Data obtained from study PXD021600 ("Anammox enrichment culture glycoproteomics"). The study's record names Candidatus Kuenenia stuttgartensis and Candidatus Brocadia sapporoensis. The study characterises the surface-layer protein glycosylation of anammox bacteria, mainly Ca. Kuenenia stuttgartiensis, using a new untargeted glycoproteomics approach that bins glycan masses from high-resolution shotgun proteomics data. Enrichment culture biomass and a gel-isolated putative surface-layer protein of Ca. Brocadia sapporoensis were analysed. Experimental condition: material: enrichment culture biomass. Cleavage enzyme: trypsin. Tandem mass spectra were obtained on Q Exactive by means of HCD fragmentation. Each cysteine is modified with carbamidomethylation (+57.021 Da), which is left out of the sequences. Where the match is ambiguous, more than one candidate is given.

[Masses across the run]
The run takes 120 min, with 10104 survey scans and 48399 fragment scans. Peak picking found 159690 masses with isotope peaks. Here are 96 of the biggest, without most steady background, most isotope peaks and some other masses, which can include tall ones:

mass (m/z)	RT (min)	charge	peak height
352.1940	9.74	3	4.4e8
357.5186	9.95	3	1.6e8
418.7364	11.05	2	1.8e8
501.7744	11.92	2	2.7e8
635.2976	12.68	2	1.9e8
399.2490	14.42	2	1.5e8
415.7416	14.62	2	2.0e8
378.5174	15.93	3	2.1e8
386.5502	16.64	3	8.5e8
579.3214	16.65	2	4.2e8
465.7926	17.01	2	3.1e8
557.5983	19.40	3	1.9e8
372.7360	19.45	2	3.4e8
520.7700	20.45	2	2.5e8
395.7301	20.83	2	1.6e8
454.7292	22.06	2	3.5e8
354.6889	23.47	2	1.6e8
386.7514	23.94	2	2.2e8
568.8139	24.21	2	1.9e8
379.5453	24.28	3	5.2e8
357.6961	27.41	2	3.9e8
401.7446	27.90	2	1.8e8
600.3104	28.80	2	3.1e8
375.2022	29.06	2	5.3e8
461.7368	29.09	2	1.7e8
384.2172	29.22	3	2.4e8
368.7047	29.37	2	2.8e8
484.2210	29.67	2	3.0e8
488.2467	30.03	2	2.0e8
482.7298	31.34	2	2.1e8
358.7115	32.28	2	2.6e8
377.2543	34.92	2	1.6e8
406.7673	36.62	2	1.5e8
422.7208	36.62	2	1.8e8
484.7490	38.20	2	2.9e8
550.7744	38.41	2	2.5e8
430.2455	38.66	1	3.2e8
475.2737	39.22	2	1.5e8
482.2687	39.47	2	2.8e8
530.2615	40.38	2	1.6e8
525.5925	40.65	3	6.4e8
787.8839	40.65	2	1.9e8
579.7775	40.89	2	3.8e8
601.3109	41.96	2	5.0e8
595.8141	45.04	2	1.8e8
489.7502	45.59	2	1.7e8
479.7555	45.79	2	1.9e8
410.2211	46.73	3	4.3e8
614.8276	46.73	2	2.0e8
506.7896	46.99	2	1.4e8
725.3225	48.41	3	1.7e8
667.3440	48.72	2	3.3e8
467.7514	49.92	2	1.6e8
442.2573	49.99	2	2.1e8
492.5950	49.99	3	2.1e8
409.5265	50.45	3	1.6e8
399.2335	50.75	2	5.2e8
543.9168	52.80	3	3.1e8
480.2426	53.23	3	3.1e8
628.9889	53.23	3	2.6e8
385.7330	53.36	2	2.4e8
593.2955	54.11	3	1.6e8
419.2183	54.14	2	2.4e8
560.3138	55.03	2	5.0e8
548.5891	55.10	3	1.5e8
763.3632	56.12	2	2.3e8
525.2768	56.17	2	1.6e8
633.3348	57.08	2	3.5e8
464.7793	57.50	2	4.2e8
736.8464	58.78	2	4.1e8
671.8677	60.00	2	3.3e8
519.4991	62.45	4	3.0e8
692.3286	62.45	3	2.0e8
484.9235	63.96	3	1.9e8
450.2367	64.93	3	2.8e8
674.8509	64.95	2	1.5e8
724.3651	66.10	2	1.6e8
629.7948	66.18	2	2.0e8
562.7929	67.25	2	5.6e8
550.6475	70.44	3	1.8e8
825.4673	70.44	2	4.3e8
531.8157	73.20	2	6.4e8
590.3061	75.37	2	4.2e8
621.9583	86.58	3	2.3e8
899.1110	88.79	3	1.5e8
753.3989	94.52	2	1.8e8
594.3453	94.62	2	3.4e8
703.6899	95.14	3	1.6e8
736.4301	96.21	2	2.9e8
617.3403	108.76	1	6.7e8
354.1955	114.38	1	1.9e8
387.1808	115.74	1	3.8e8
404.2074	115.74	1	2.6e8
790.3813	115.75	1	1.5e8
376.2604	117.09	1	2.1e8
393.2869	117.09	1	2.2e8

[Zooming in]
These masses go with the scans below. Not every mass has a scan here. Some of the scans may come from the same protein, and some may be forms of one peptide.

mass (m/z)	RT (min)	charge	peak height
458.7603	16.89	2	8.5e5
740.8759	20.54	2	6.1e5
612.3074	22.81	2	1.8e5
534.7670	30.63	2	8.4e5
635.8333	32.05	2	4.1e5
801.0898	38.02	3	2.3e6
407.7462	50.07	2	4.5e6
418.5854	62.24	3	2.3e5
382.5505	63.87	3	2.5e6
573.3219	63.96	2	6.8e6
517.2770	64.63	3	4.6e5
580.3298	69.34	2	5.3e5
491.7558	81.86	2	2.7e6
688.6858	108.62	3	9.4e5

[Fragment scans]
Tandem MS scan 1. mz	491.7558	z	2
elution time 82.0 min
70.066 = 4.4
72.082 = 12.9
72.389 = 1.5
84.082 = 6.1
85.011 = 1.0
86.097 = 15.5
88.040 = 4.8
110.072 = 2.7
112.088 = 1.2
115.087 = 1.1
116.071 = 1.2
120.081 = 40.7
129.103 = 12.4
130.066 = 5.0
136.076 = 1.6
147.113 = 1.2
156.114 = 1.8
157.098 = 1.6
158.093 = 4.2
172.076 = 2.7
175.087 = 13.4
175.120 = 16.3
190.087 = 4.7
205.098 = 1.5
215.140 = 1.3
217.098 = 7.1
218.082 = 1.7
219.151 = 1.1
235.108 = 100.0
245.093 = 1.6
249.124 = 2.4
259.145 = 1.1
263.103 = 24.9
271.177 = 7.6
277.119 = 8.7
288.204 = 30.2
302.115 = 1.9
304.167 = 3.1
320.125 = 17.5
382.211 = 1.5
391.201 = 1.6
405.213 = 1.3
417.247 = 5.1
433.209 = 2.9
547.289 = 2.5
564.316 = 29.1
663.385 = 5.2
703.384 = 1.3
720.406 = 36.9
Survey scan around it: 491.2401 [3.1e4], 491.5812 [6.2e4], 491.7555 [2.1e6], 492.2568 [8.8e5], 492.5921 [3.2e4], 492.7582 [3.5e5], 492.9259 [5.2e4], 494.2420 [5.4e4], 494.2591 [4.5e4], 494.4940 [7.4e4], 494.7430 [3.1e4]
Annotated peaks: 175.120 [y1], 288.204 [y2], 417.247 [y3], 564.316 [y4], 663.385 [y5], 720.406 [y6], 263.103 [b2], 320.125 [b3], 158.093 [y1-17], 271.177 [y2-17], 547.289 [y4-17], 703.384 [y6-17], 245.093 [b2-18], 302.115 [b3-18], 88.040 [a1], 235.108 [a2], 129.103 [internal-GV-28], 157.098 [internal-GV], 205.098 [internal-FG], 249.124 [internal-FE-28], 277.119 [internal-FE], 304.167 [internal-FGV], 433.209 [internal-GVFE], 72.082 [imm. V], 86.097 [imm. L/I], 112.088 [imm. R-17], 120.081 [imm. F]
Best candidate: DFGVFEIR
Probability correct: 0.99
Source protein: Integration host factor subunit beta (ihfB, Q1Q201, Kuenenia stuttgartiensis)

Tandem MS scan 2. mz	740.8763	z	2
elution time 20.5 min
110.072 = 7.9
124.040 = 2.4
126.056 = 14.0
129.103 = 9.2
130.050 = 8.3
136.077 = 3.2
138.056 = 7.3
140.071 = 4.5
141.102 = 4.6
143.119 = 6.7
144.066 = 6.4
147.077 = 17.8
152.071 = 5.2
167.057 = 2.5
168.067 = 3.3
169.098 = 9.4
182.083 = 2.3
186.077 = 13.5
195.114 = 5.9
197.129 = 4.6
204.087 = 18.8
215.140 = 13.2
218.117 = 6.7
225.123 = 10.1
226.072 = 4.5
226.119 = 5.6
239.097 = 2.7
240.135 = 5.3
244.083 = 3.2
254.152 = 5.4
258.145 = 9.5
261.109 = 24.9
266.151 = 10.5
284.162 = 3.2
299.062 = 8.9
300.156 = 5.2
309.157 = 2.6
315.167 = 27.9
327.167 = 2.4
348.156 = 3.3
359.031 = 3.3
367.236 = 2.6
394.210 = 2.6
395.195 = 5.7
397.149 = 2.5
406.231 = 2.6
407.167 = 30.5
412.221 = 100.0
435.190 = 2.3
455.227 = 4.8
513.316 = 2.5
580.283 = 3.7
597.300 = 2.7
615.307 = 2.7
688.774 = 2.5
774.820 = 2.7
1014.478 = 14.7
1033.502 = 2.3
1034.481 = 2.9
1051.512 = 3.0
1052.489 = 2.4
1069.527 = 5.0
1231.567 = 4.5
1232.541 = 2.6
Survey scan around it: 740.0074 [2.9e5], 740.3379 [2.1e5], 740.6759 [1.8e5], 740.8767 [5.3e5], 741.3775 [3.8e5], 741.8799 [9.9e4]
Annotated peaks: 147.077 [y1], 218.117 [y2], 315.167 [y3], 412.221 [y4], 258.145 [b2], 615.307 [b6], 1069.527 [b10], 130.050 [y1-17], 394.210 [y4-18], 395.195 [y4-17], 240.135 [b2-18], 597.300 [b6-18], 1051.512 [b10-18], 266.151 [internal-PPA], 309.157 [internal-PQT-18], 327.167 [internal-PQT], 455.227 [internal-PQTQ]
Best candidate: EKVGNSPQTQPPAQ
Probability correct: 0.90
Source protein: Integration host factor subunit beta (ihfB, Q1Q201, Kuenenia stuttgartiensis)

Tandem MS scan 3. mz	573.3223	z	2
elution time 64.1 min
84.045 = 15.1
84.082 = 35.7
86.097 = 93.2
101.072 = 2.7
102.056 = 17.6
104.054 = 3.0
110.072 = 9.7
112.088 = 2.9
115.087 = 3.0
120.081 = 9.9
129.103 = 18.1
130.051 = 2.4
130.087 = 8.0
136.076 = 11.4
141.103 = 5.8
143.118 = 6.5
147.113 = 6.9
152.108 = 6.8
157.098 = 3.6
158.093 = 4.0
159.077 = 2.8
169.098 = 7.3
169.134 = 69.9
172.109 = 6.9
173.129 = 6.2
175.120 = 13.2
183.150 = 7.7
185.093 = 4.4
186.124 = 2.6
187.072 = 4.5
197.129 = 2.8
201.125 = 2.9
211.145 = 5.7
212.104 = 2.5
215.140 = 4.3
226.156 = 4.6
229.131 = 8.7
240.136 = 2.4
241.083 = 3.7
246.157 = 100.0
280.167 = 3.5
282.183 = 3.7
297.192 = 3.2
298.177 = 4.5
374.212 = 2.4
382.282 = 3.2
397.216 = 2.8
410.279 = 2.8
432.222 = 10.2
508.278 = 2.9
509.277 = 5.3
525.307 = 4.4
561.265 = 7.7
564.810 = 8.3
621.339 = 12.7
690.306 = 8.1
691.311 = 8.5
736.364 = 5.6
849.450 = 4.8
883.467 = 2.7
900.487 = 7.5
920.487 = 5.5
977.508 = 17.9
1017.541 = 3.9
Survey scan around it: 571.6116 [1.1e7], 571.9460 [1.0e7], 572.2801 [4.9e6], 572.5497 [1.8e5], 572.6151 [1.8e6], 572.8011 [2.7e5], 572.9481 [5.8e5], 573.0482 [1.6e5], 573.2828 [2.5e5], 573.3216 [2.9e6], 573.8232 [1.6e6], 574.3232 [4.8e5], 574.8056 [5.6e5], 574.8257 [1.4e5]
Annotated peaks: none made
Best candidate: no confident match

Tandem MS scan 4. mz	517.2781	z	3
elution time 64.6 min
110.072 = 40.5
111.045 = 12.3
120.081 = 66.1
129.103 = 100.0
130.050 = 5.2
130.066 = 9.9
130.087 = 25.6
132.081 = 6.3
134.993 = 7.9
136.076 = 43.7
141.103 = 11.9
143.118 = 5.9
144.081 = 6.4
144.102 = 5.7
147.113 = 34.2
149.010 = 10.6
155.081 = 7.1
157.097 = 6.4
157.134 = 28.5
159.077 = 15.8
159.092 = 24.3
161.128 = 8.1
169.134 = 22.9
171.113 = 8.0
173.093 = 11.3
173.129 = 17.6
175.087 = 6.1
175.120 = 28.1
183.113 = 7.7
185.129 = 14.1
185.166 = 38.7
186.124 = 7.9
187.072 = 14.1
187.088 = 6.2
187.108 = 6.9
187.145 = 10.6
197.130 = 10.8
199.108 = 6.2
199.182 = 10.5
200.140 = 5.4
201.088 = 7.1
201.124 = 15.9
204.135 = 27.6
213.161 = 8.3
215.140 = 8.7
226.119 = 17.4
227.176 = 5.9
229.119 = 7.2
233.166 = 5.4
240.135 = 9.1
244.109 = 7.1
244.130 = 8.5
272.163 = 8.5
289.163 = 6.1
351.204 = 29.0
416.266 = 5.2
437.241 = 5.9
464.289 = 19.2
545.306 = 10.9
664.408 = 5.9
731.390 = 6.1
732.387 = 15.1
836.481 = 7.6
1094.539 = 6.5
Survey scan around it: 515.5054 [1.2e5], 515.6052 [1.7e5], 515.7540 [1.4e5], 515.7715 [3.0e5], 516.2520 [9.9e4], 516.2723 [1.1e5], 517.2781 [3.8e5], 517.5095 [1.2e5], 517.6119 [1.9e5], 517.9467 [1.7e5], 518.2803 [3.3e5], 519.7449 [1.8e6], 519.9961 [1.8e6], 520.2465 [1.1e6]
Annotated peaks: 147.113 [y1], 204.135 [y2], 351.204 [y3], 464.289 [y4], 664.408 [y6], 1094.539 [y10], 213.161 [b2], 129.103 [y1-18], 130.087 [y1-17], 186.124 [y2-18], 187.108 [y2-17], 185.166 [a2], 120.081 [imm. F]
Best candidate: IVDKDEADSILFGK
Probability correct: 0.50
Alternative assignments: LVDKDEADSILFGK 0.50
Leucine and isoleucine cannot be told apart here.
Source protein: Lipopolysaccharide-assembly (KsCSTR_11550, Q1PYF9, Kuenenia stuttgartiensis)

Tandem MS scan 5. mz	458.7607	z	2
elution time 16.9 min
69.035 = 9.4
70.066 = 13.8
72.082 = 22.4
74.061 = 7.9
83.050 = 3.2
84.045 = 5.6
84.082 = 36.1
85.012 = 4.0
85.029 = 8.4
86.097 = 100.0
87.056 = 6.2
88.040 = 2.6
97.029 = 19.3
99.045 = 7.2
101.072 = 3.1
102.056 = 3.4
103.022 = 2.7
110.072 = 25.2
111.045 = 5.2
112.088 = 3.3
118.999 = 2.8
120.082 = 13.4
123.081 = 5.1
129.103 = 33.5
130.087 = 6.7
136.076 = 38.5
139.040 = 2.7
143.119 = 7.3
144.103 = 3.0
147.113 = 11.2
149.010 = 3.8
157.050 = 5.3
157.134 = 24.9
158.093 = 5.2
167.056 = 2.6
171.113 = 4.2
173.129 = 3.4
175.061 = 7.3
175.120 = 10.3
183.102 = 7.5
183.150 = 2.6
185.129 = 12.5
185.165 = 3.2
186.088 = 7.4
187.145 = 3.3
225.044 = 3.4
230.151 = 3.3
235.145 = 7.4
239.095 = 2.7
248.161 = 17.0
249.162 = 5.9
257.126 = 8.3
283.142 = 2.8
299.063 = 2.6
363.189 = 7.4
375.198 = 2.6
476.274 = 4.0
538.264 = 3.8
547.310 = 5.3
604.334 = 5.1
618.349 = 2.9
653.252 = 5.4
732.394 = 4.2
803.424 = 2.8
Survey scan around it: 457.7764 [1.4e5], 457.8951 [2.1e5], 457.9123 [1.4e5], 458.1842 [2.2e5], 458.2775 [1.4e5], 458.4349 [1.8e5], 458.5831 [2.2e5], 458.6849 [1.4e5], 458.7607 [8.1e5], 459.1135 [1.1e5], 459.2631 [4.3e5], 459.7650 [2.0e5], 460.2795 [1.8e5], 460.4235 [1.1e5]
Annotated peaks: 147.113 [y1], 248.161 [y2], 363.189 [y3], 476.274 [y4], 547.310 [y5], 618.349 [y6], 732.394 [y7], 803.424 [y8], 185.129 [b2], 129.103 [y1-18], 130.087 [y1-17], 230.151 [y2-18], 157.134 [a2], 257.126 [internal-ANA], 74.061 [imm. T], 84.082 [imm. K-17], 86.097 [imm. L/I], 87.056 [imm. N], 88.040 [imm. D]
Best candidate: LANAAIDTK
Probability correct: 0.99
Source protein: Putative inorganic ion or dicarboxylate transport protein of TDT family (mae1, Q1Q654, Kuenenia stuttgartiensis)

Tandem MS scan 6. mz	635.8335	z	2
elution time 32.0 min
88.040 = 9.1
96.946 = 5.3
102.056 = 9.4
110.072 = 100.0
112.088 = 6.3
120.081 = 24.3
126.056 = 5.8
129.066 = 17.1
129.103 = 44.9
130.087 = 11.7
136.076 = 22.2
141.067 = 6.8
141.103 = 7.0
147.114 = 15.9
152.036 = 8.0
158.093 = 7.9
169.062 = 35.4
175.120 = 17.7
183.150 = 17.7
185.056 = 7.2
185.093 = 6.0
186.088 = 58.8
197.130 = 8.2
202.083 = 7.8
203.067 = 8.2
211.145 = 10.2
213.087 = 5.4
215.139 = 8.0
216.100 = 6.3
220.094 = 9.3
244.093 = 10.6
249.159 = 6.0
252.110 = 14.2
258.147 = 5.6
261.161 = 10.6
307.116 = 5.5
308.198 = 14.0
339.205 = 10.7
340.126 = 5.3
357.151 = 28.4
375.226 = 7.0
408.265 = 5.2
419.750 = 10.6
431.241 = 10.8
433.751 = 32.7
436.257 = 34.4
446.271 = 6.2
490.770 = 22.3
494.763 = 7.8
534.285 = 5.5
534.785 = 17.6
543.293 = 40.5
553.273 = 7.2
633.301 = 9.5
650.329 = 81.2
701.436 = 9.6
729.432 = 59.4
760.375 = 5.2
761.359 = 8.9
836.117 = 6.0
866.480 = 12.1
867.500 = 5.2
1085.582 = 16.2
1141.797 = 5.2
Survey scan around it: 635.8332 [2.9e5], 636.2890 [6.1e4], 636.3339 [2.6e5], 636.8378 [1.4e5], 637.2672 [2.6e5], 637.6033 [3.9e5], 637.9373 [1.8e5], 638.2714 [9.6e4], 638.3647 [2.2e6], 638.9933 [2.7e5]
Annotated peaks: 220.094 [y2], 357.151 [y3], 553.273 [y5], 650.329 [y6], 494.763 [y9^2], 1085.582 [y10], 543.293 [y10^2], 186.088 [b2], 88.040 [y1-18], 202.083 [y2-18], 203.067 [y2-17], 340.126 [y3-17], 633.301 [y6-17], 760.375 [y7-18], 761.359 [y7-17], 534.285 [y10-18^2], 534.785 [y10-17^2], 169.062 [b2-17], 158.093 [a2], 183.150 [internal-PI-28], 197.130 [internal-PV], 211.145 [internal-PI], 252.110 [internal-HN], 308.198 [internal-PPI], 339.205 [internal-PIQ], 431.241 [internal-PPVH], 436.257 [internal-QPPI], 110.072 [imm. H]
Best candidate: GQPPIQPPVHNS
Probability correct: 0.99
Source protein: Putative inorganic ion or dicarboxylate transport protein of TDT family (mae1, Q1Q654, Kuenenia stuttgartiensis)

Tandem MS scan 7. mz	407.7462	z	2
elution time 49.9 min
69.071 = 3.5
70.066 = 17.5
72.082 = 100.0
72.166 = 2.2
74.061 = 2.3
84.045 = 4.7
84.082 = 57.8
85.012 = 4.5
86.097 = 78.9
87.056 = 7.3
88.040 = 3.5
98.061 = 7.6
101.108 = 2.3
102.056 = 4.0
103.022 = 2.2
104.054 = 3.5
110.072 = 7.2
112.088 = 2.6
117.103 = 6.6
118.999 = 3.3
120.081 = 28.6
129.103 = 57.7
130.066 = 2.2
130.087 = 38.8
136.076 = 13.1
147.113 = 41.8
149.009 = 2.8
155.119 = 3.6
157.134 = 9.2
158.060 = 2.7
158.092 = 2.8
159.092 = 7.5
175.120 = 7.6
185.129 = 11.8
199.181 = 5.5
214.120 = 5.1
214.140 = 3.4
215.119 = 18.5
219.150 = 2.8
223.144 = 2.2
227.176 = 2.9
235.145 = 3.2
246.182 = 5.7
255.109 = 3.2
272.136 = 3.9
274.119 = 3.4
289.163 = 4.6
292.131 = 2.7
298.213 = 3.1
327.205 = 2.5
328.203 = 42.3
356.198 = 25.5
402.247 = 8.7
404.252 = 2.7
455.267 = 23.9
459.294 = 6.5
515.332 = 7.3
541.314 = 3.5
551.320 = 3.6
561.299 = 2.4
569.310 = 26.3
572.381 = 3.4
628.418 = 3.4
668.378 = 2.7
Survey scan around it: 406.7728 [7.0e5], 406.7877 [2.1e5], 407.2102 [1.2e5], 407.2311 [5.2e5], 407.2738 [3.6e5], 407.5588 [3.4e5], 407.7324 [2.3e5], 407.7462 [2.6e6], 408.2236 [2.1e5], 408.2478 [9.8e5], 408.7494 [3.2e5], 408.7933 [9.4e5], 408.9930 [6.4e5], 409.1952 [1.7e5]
Annotated peaks: 147.113 [y1], 246.182 [y2], 459.294 [y4], 356.198 [b3], 569.310 [b5], 668.378 [b6], 129.103 [y1-18], 130.087 [y1-17], 87.056 [a1], 328.203 [a3], 541.314 [a5], 214.120 [internal-GK[Formyl]], 455.267 [internal-IQGK[Formyl]], 72.082 [imm. V], 84.045 [imm. Q-17], 84.082 [imm. K-17], 86.097 [imm. L/I], 101.108 [imm. K]
Best candidate: NIQGK[Formyl]VK
Probability correct: 0.40
Alternative assignments: [Formyl]-NIQGKVK 0.20; anything else 0.40
The fragments leave the site open.
Source protein: Putative inorganic ion or dicarboxylate transport protein of TDT family (mae1, Q1Q654, Kuenenia stuttgartiensis), if the peptide is right

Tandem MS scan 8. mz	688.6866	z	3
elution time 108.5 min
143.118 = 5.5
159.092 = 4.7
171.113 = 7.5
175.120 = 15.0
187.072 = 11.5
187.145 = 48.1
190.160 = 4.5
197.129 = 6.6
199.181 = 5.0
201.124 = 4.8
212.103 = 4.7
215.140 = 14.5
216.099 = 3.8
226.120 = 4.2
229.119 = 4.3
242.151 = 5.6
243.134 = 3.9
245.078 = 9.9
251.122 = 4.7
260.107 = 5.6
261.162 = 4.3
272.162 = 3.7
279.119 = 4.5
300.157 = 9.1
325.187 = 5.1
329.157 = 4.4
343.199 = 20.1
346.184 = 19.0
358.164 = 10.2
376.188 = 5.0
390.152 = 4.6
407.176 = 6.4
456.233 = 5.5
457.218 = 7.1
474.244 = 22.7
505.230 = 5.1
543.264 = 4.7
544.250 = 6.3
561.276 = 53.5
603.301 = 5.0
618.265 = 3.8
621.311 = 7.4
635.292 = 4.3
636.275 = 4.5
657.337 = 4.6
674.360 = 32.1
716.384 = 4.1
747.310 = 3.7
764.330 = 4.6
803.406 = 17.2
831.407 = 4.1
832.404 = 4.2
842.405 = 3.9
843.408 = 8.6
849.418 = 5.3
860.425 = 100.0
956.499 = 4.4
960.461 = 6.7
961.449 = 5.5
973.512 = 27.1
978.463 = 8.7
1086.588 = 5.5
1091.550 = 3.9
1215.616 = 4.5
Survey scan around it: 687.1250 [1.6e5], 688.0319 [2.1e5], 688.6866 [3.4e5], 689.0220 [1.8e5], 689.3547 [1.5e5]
Annotated peaks: 175.120 [y1], 346.184 [y3], 561.276 [y5], 674.360 [y6], 803.406 [y7], 860.425 [y8], 973.512 [y9], 1086.588 [y10], 215.140 [b2], 343.199 [b3], 474.244 [b4], 621.311 [b5], 849.418 [b7], 978.463 [b8], 1091.550 [b9], 329.157 [y3-17], 543.264 [y5-18], 544.250 [y5-17], 657.337 [y6-17], 842.405 [y8-18], 843.408 [y8-17], 197.129 [b2-18], 325.187 [b3-18], 456.233 [b4-18], 457.218 [b4-17], 603.301 [b5-18], 716.384 [b6-18], 831.407 [b7-18], 832.404 [b7-17], 960.461 [b8-18], 961.449 [b8-17], 187.145 [a2], 143.118 [internal-IG-28], 171.113 [internal-IG], 187.072 [internal-GE], 201.124 [internal-LS], 216.099 [internal-SQ], 229.119 [internal-LD], 242.151 [internal-IQ], 243.134 [internal-EI], 245.078 [internal-DE], 251.122 [internal-MF-28], 260.107 [internal-QM], 261.162 [internal-FL], 279.119 [internal-MF], 300.157 [internal-IGE], 358.164 [internal-LDE], 376.188 [internal-FLD], 407.176 [internal-QMF], 505.230 [internal-FLDE]
Best candidate: TIQMFLDEIIGELSQGNR
Probability correct: 0.99
Source protein: Integration host factor subunit beta (ihfB, Q1Q201, Kuenenia stuttgartiensis)

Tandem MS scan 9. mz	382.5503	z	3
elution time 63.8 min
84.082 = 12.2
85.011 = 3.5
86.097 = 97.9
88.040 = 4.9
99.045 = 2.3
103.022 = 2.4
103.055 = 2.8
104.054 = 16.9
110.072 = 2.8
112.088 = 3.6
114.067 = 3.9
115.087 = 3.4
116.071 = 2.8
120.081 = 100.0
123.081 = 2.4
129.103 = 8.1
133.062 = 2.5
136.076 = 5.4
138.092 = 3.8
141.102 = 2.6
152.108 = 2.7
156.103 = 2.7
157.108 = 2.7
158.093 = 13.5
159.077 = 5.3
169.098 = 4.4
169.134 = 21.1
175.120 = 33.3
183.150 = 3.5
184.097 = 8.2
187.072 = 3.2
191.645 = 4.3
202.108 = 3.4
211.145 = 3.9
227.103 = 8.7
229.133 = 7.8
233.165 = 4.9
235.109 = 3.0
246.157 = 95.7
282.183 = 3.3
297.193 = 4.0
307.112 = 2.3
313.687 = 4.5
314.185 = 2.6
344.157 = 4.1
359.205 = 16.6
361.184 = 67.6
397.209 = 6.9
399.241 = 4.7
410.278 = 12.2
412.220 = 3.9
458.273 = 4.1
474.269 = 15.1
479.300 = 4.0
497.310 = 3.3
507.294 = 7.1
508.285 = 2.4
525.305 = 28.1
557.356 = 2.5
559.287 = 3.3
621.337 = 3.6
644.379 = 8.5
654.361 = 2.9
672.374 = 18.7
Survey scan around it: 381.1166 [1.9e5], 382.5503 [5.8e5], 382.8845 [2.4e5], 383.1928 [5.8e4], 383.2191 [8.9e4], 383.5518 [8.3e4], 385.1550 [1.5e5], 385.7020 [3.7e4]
Annotated peaks: none made
Best candidate: unknown

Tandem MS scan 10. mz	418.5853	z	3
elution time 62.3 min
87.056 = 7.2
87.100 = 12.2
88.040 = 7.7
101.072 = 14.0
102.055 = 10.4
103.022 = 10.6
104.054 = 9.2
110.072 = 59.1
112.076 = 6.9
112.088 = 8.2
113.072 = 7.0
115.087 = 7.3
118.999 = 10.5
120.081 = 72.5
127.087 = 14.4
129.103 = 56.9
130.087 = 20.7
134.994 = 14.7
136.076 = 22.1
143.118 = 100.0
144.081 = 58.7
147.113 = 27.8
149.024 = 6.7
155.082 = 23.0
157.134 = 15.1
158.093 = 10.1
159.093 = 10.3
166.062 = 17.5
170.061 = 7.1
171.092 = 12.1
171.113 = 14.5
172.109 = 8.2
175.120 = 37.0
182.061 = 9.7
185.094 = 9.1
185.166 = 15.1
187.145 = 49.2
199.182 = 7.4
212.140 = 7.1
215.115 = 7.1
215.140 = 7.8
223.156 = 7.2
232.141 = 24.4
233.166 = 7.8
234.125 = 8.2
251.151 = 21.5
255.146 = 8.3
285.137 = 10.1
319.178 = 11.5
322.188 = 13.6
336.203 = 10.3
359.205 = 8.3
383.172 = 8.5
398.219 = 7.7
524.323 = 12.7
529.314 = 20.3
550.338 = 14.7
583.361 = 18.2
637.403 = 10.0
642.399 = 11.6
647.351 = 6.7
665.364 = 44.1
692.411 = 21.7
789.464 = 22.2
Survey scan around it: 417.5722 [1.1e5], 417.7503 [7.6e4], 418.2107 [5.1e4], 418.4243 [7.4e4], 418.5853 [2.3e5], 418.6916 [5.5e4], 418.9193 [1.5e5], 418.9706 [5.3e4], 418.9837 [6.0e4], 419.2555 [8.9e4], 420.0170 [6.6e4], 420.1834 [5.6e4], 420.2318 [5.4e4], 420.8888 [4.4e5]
Annotated peaks: 175.120 [y1], 359.205 [y3], 529.314 [y5], 642.399 [y6], 789.464 [y7], 215.140 [b2], 158.093 [y1-17], 255.146 [y2-17], 187.145 [a2], 398.219 [internal-IHF], 110.072 [imm. H], 112.088 [imm. R-17], 120.081 [imm. F]
Best candidate: TIIHFIGISPR
Probability correct: 0.99
Source protein: Transcriptional regulator MalT (KSMBR1_0633, A0A2C9CEH9, Kuenenia stuttgartiensis)

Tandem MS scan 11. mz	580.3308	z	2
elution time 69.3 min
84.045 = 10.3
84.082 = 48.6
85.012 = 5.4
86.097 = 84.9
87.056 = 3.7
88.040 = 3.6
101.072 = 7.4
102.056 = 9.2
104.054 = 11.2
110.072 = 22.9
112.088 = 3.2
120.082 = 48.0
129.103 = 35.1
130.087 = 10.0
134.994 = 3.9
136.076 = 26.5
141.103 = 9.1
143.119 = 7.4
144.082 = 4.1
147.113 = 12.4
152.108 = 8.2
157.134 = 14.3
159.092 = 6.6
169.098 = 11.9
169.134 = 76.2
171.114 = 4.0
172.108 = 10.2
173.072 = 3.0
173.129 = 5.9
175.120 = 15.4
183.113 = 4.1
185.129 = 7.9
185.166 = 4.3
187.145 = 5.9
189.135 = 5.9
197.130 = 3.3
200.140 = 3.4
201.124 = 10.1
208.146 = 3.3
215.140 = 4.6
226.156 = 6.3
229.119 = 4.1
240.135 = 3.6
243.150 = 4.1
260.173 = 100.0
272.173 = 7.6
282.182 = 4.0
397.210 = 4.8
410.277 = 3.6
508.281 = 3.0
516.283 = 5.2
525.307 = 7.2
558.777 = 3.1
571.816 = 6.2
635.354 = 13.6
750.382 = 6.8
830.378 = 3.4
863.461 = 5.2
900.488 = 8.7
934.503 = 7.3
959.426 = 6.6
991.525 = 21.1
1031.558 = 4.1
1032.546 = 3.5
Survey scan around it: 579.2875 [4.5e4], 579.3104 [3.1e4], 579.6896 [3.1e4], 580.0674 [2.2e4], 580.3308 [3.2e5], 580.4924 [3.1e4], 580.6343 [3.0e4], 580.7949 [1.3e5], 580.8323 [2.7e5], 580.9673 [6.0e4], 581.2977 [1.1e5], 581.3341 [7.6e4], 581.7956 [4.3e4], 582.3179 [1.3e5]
Annotated peaks: none made
Best candidate: unassigned

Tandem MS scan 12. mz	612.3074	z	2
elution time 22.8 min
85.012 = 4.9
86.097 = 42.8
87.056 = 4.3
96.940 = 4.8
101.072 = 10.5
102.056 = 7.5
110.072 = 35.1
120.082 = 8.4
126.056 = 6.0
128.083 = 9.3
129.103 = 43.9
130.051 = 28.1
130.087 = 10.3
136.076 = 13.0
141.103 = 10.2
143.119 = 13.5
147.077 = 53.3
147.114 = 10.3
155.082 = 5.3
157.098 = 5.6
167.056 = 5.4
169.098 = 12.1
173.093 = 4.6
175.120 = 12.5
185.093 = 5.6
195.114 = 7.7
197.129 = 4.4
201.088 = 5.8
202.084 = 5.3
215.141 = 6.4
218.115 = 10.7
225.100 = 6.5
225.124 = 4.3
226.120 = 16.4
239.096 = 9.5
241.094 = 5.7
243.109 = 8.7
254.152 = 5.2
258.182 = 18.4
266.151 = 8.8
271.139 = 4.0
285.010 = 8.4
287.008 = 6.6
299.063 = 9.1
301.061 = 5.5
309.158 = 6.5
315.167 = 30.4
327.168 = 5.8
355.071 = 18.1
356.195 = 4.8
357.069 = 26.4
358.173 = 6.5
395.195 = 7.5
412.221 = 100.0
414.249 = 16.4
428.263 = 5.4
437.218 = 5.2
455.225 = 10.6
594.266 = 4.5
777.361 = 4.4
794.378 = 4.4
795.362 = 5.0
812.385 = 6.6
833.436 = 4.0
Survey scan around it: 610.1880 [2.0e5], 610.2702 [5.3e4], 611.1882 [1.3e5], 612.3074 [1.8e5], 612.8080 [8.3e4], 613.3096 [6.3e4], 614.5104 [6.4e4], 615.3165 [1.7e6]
Against scan 2, this peptide measures about 257.14 Da lighter. Shared peaks include that scan's y1, y2, y3 and y4. Shifted by that mass: that scan's b6 to 358.173 (b4 here), b10 to 812.385 (b8 here).
Annotated peaks: 147.077 [y1], 218.115 [y2], 315.167 [y3], 412.221 [y4], 157.098 [b2], 271.139 [b3], 358.173 [b4], 455.225 [b5], 812.385 [b8], 130.051 [y1-17], 201.088 [y2-17], 395.195 [y4-17], 437.218 [b5-18], 794.378 [b8-18], 795.362 [b8-17], 129.103 [a2], 141.103 [internal-PA-28], 169.098 [internal-PA], 185.093 [internal-SP], 195.114 [internal-PP], 202.084 [internal-NS], 226.120 [internal-PQ], 266.151 [internal-PPA], 309.158 [internal-PQT-18], 327.168 [internal-PQT], 87.056 [imm. N], 101.072 [imm. Q]
Best candidate: VGNSPQTQPPAQ
Probability correct: 0.99
Source protein: Integration host factor subunit beta (ihfB, Q1Q201, Kuenenia stuttgartiensis)

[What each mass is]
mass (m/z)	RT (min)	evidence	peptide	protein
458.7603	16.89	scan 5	LANAAIDTK	mae1
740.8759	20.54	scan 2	EKVGNSPQTQPPAQ	ihfB
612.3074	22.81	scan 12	VGNSPQTQPPAQ	ihfB
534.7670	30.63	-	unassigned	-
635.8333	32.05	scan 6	GQPPIQPPVHNS	mae1
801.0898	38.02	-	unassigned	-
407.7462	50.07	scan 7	NIQGK[Formyl]VK (only a guess)	mae1, if the peptide is right
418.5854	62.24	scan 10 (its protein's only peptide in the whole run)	TIIHFIGISPR	Transcriptional regulator MalT (A0A2C9CEH9) (rests on one peptide)
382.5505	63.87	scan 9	unassigned	-
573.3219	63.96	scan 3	unassigned	-
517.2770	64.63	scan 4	IVDKDEADSILFGK (I or L uncertain)	Lipopolysaccharide-assembly (Q1PYF9)
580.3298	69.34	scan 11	unassigned	-
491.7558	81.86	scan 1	DFGVFEIR	ihfB
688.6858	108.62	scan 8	TIQMFLDEIIGELSQGNR	ihfB

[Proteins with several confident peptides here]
- Scans 1, 2, 8 and 12: 4 peptides of Integration host factor subunit beta (ihfB, Q1Q201, Kuenenia stuttgartiensis). These scans cover residues 27-44, 49-56 and 90-103 of its 103 residues.
- Scans 5 and 6: 2 peptides of Putative inorganic ion or dicarboxylate transport protein of TDT family (mae1, Q1Q654, Kuenenia stuttgartiensis). These scans cover residues 415-435 of its 435 residues. Scan 7 may belong here too.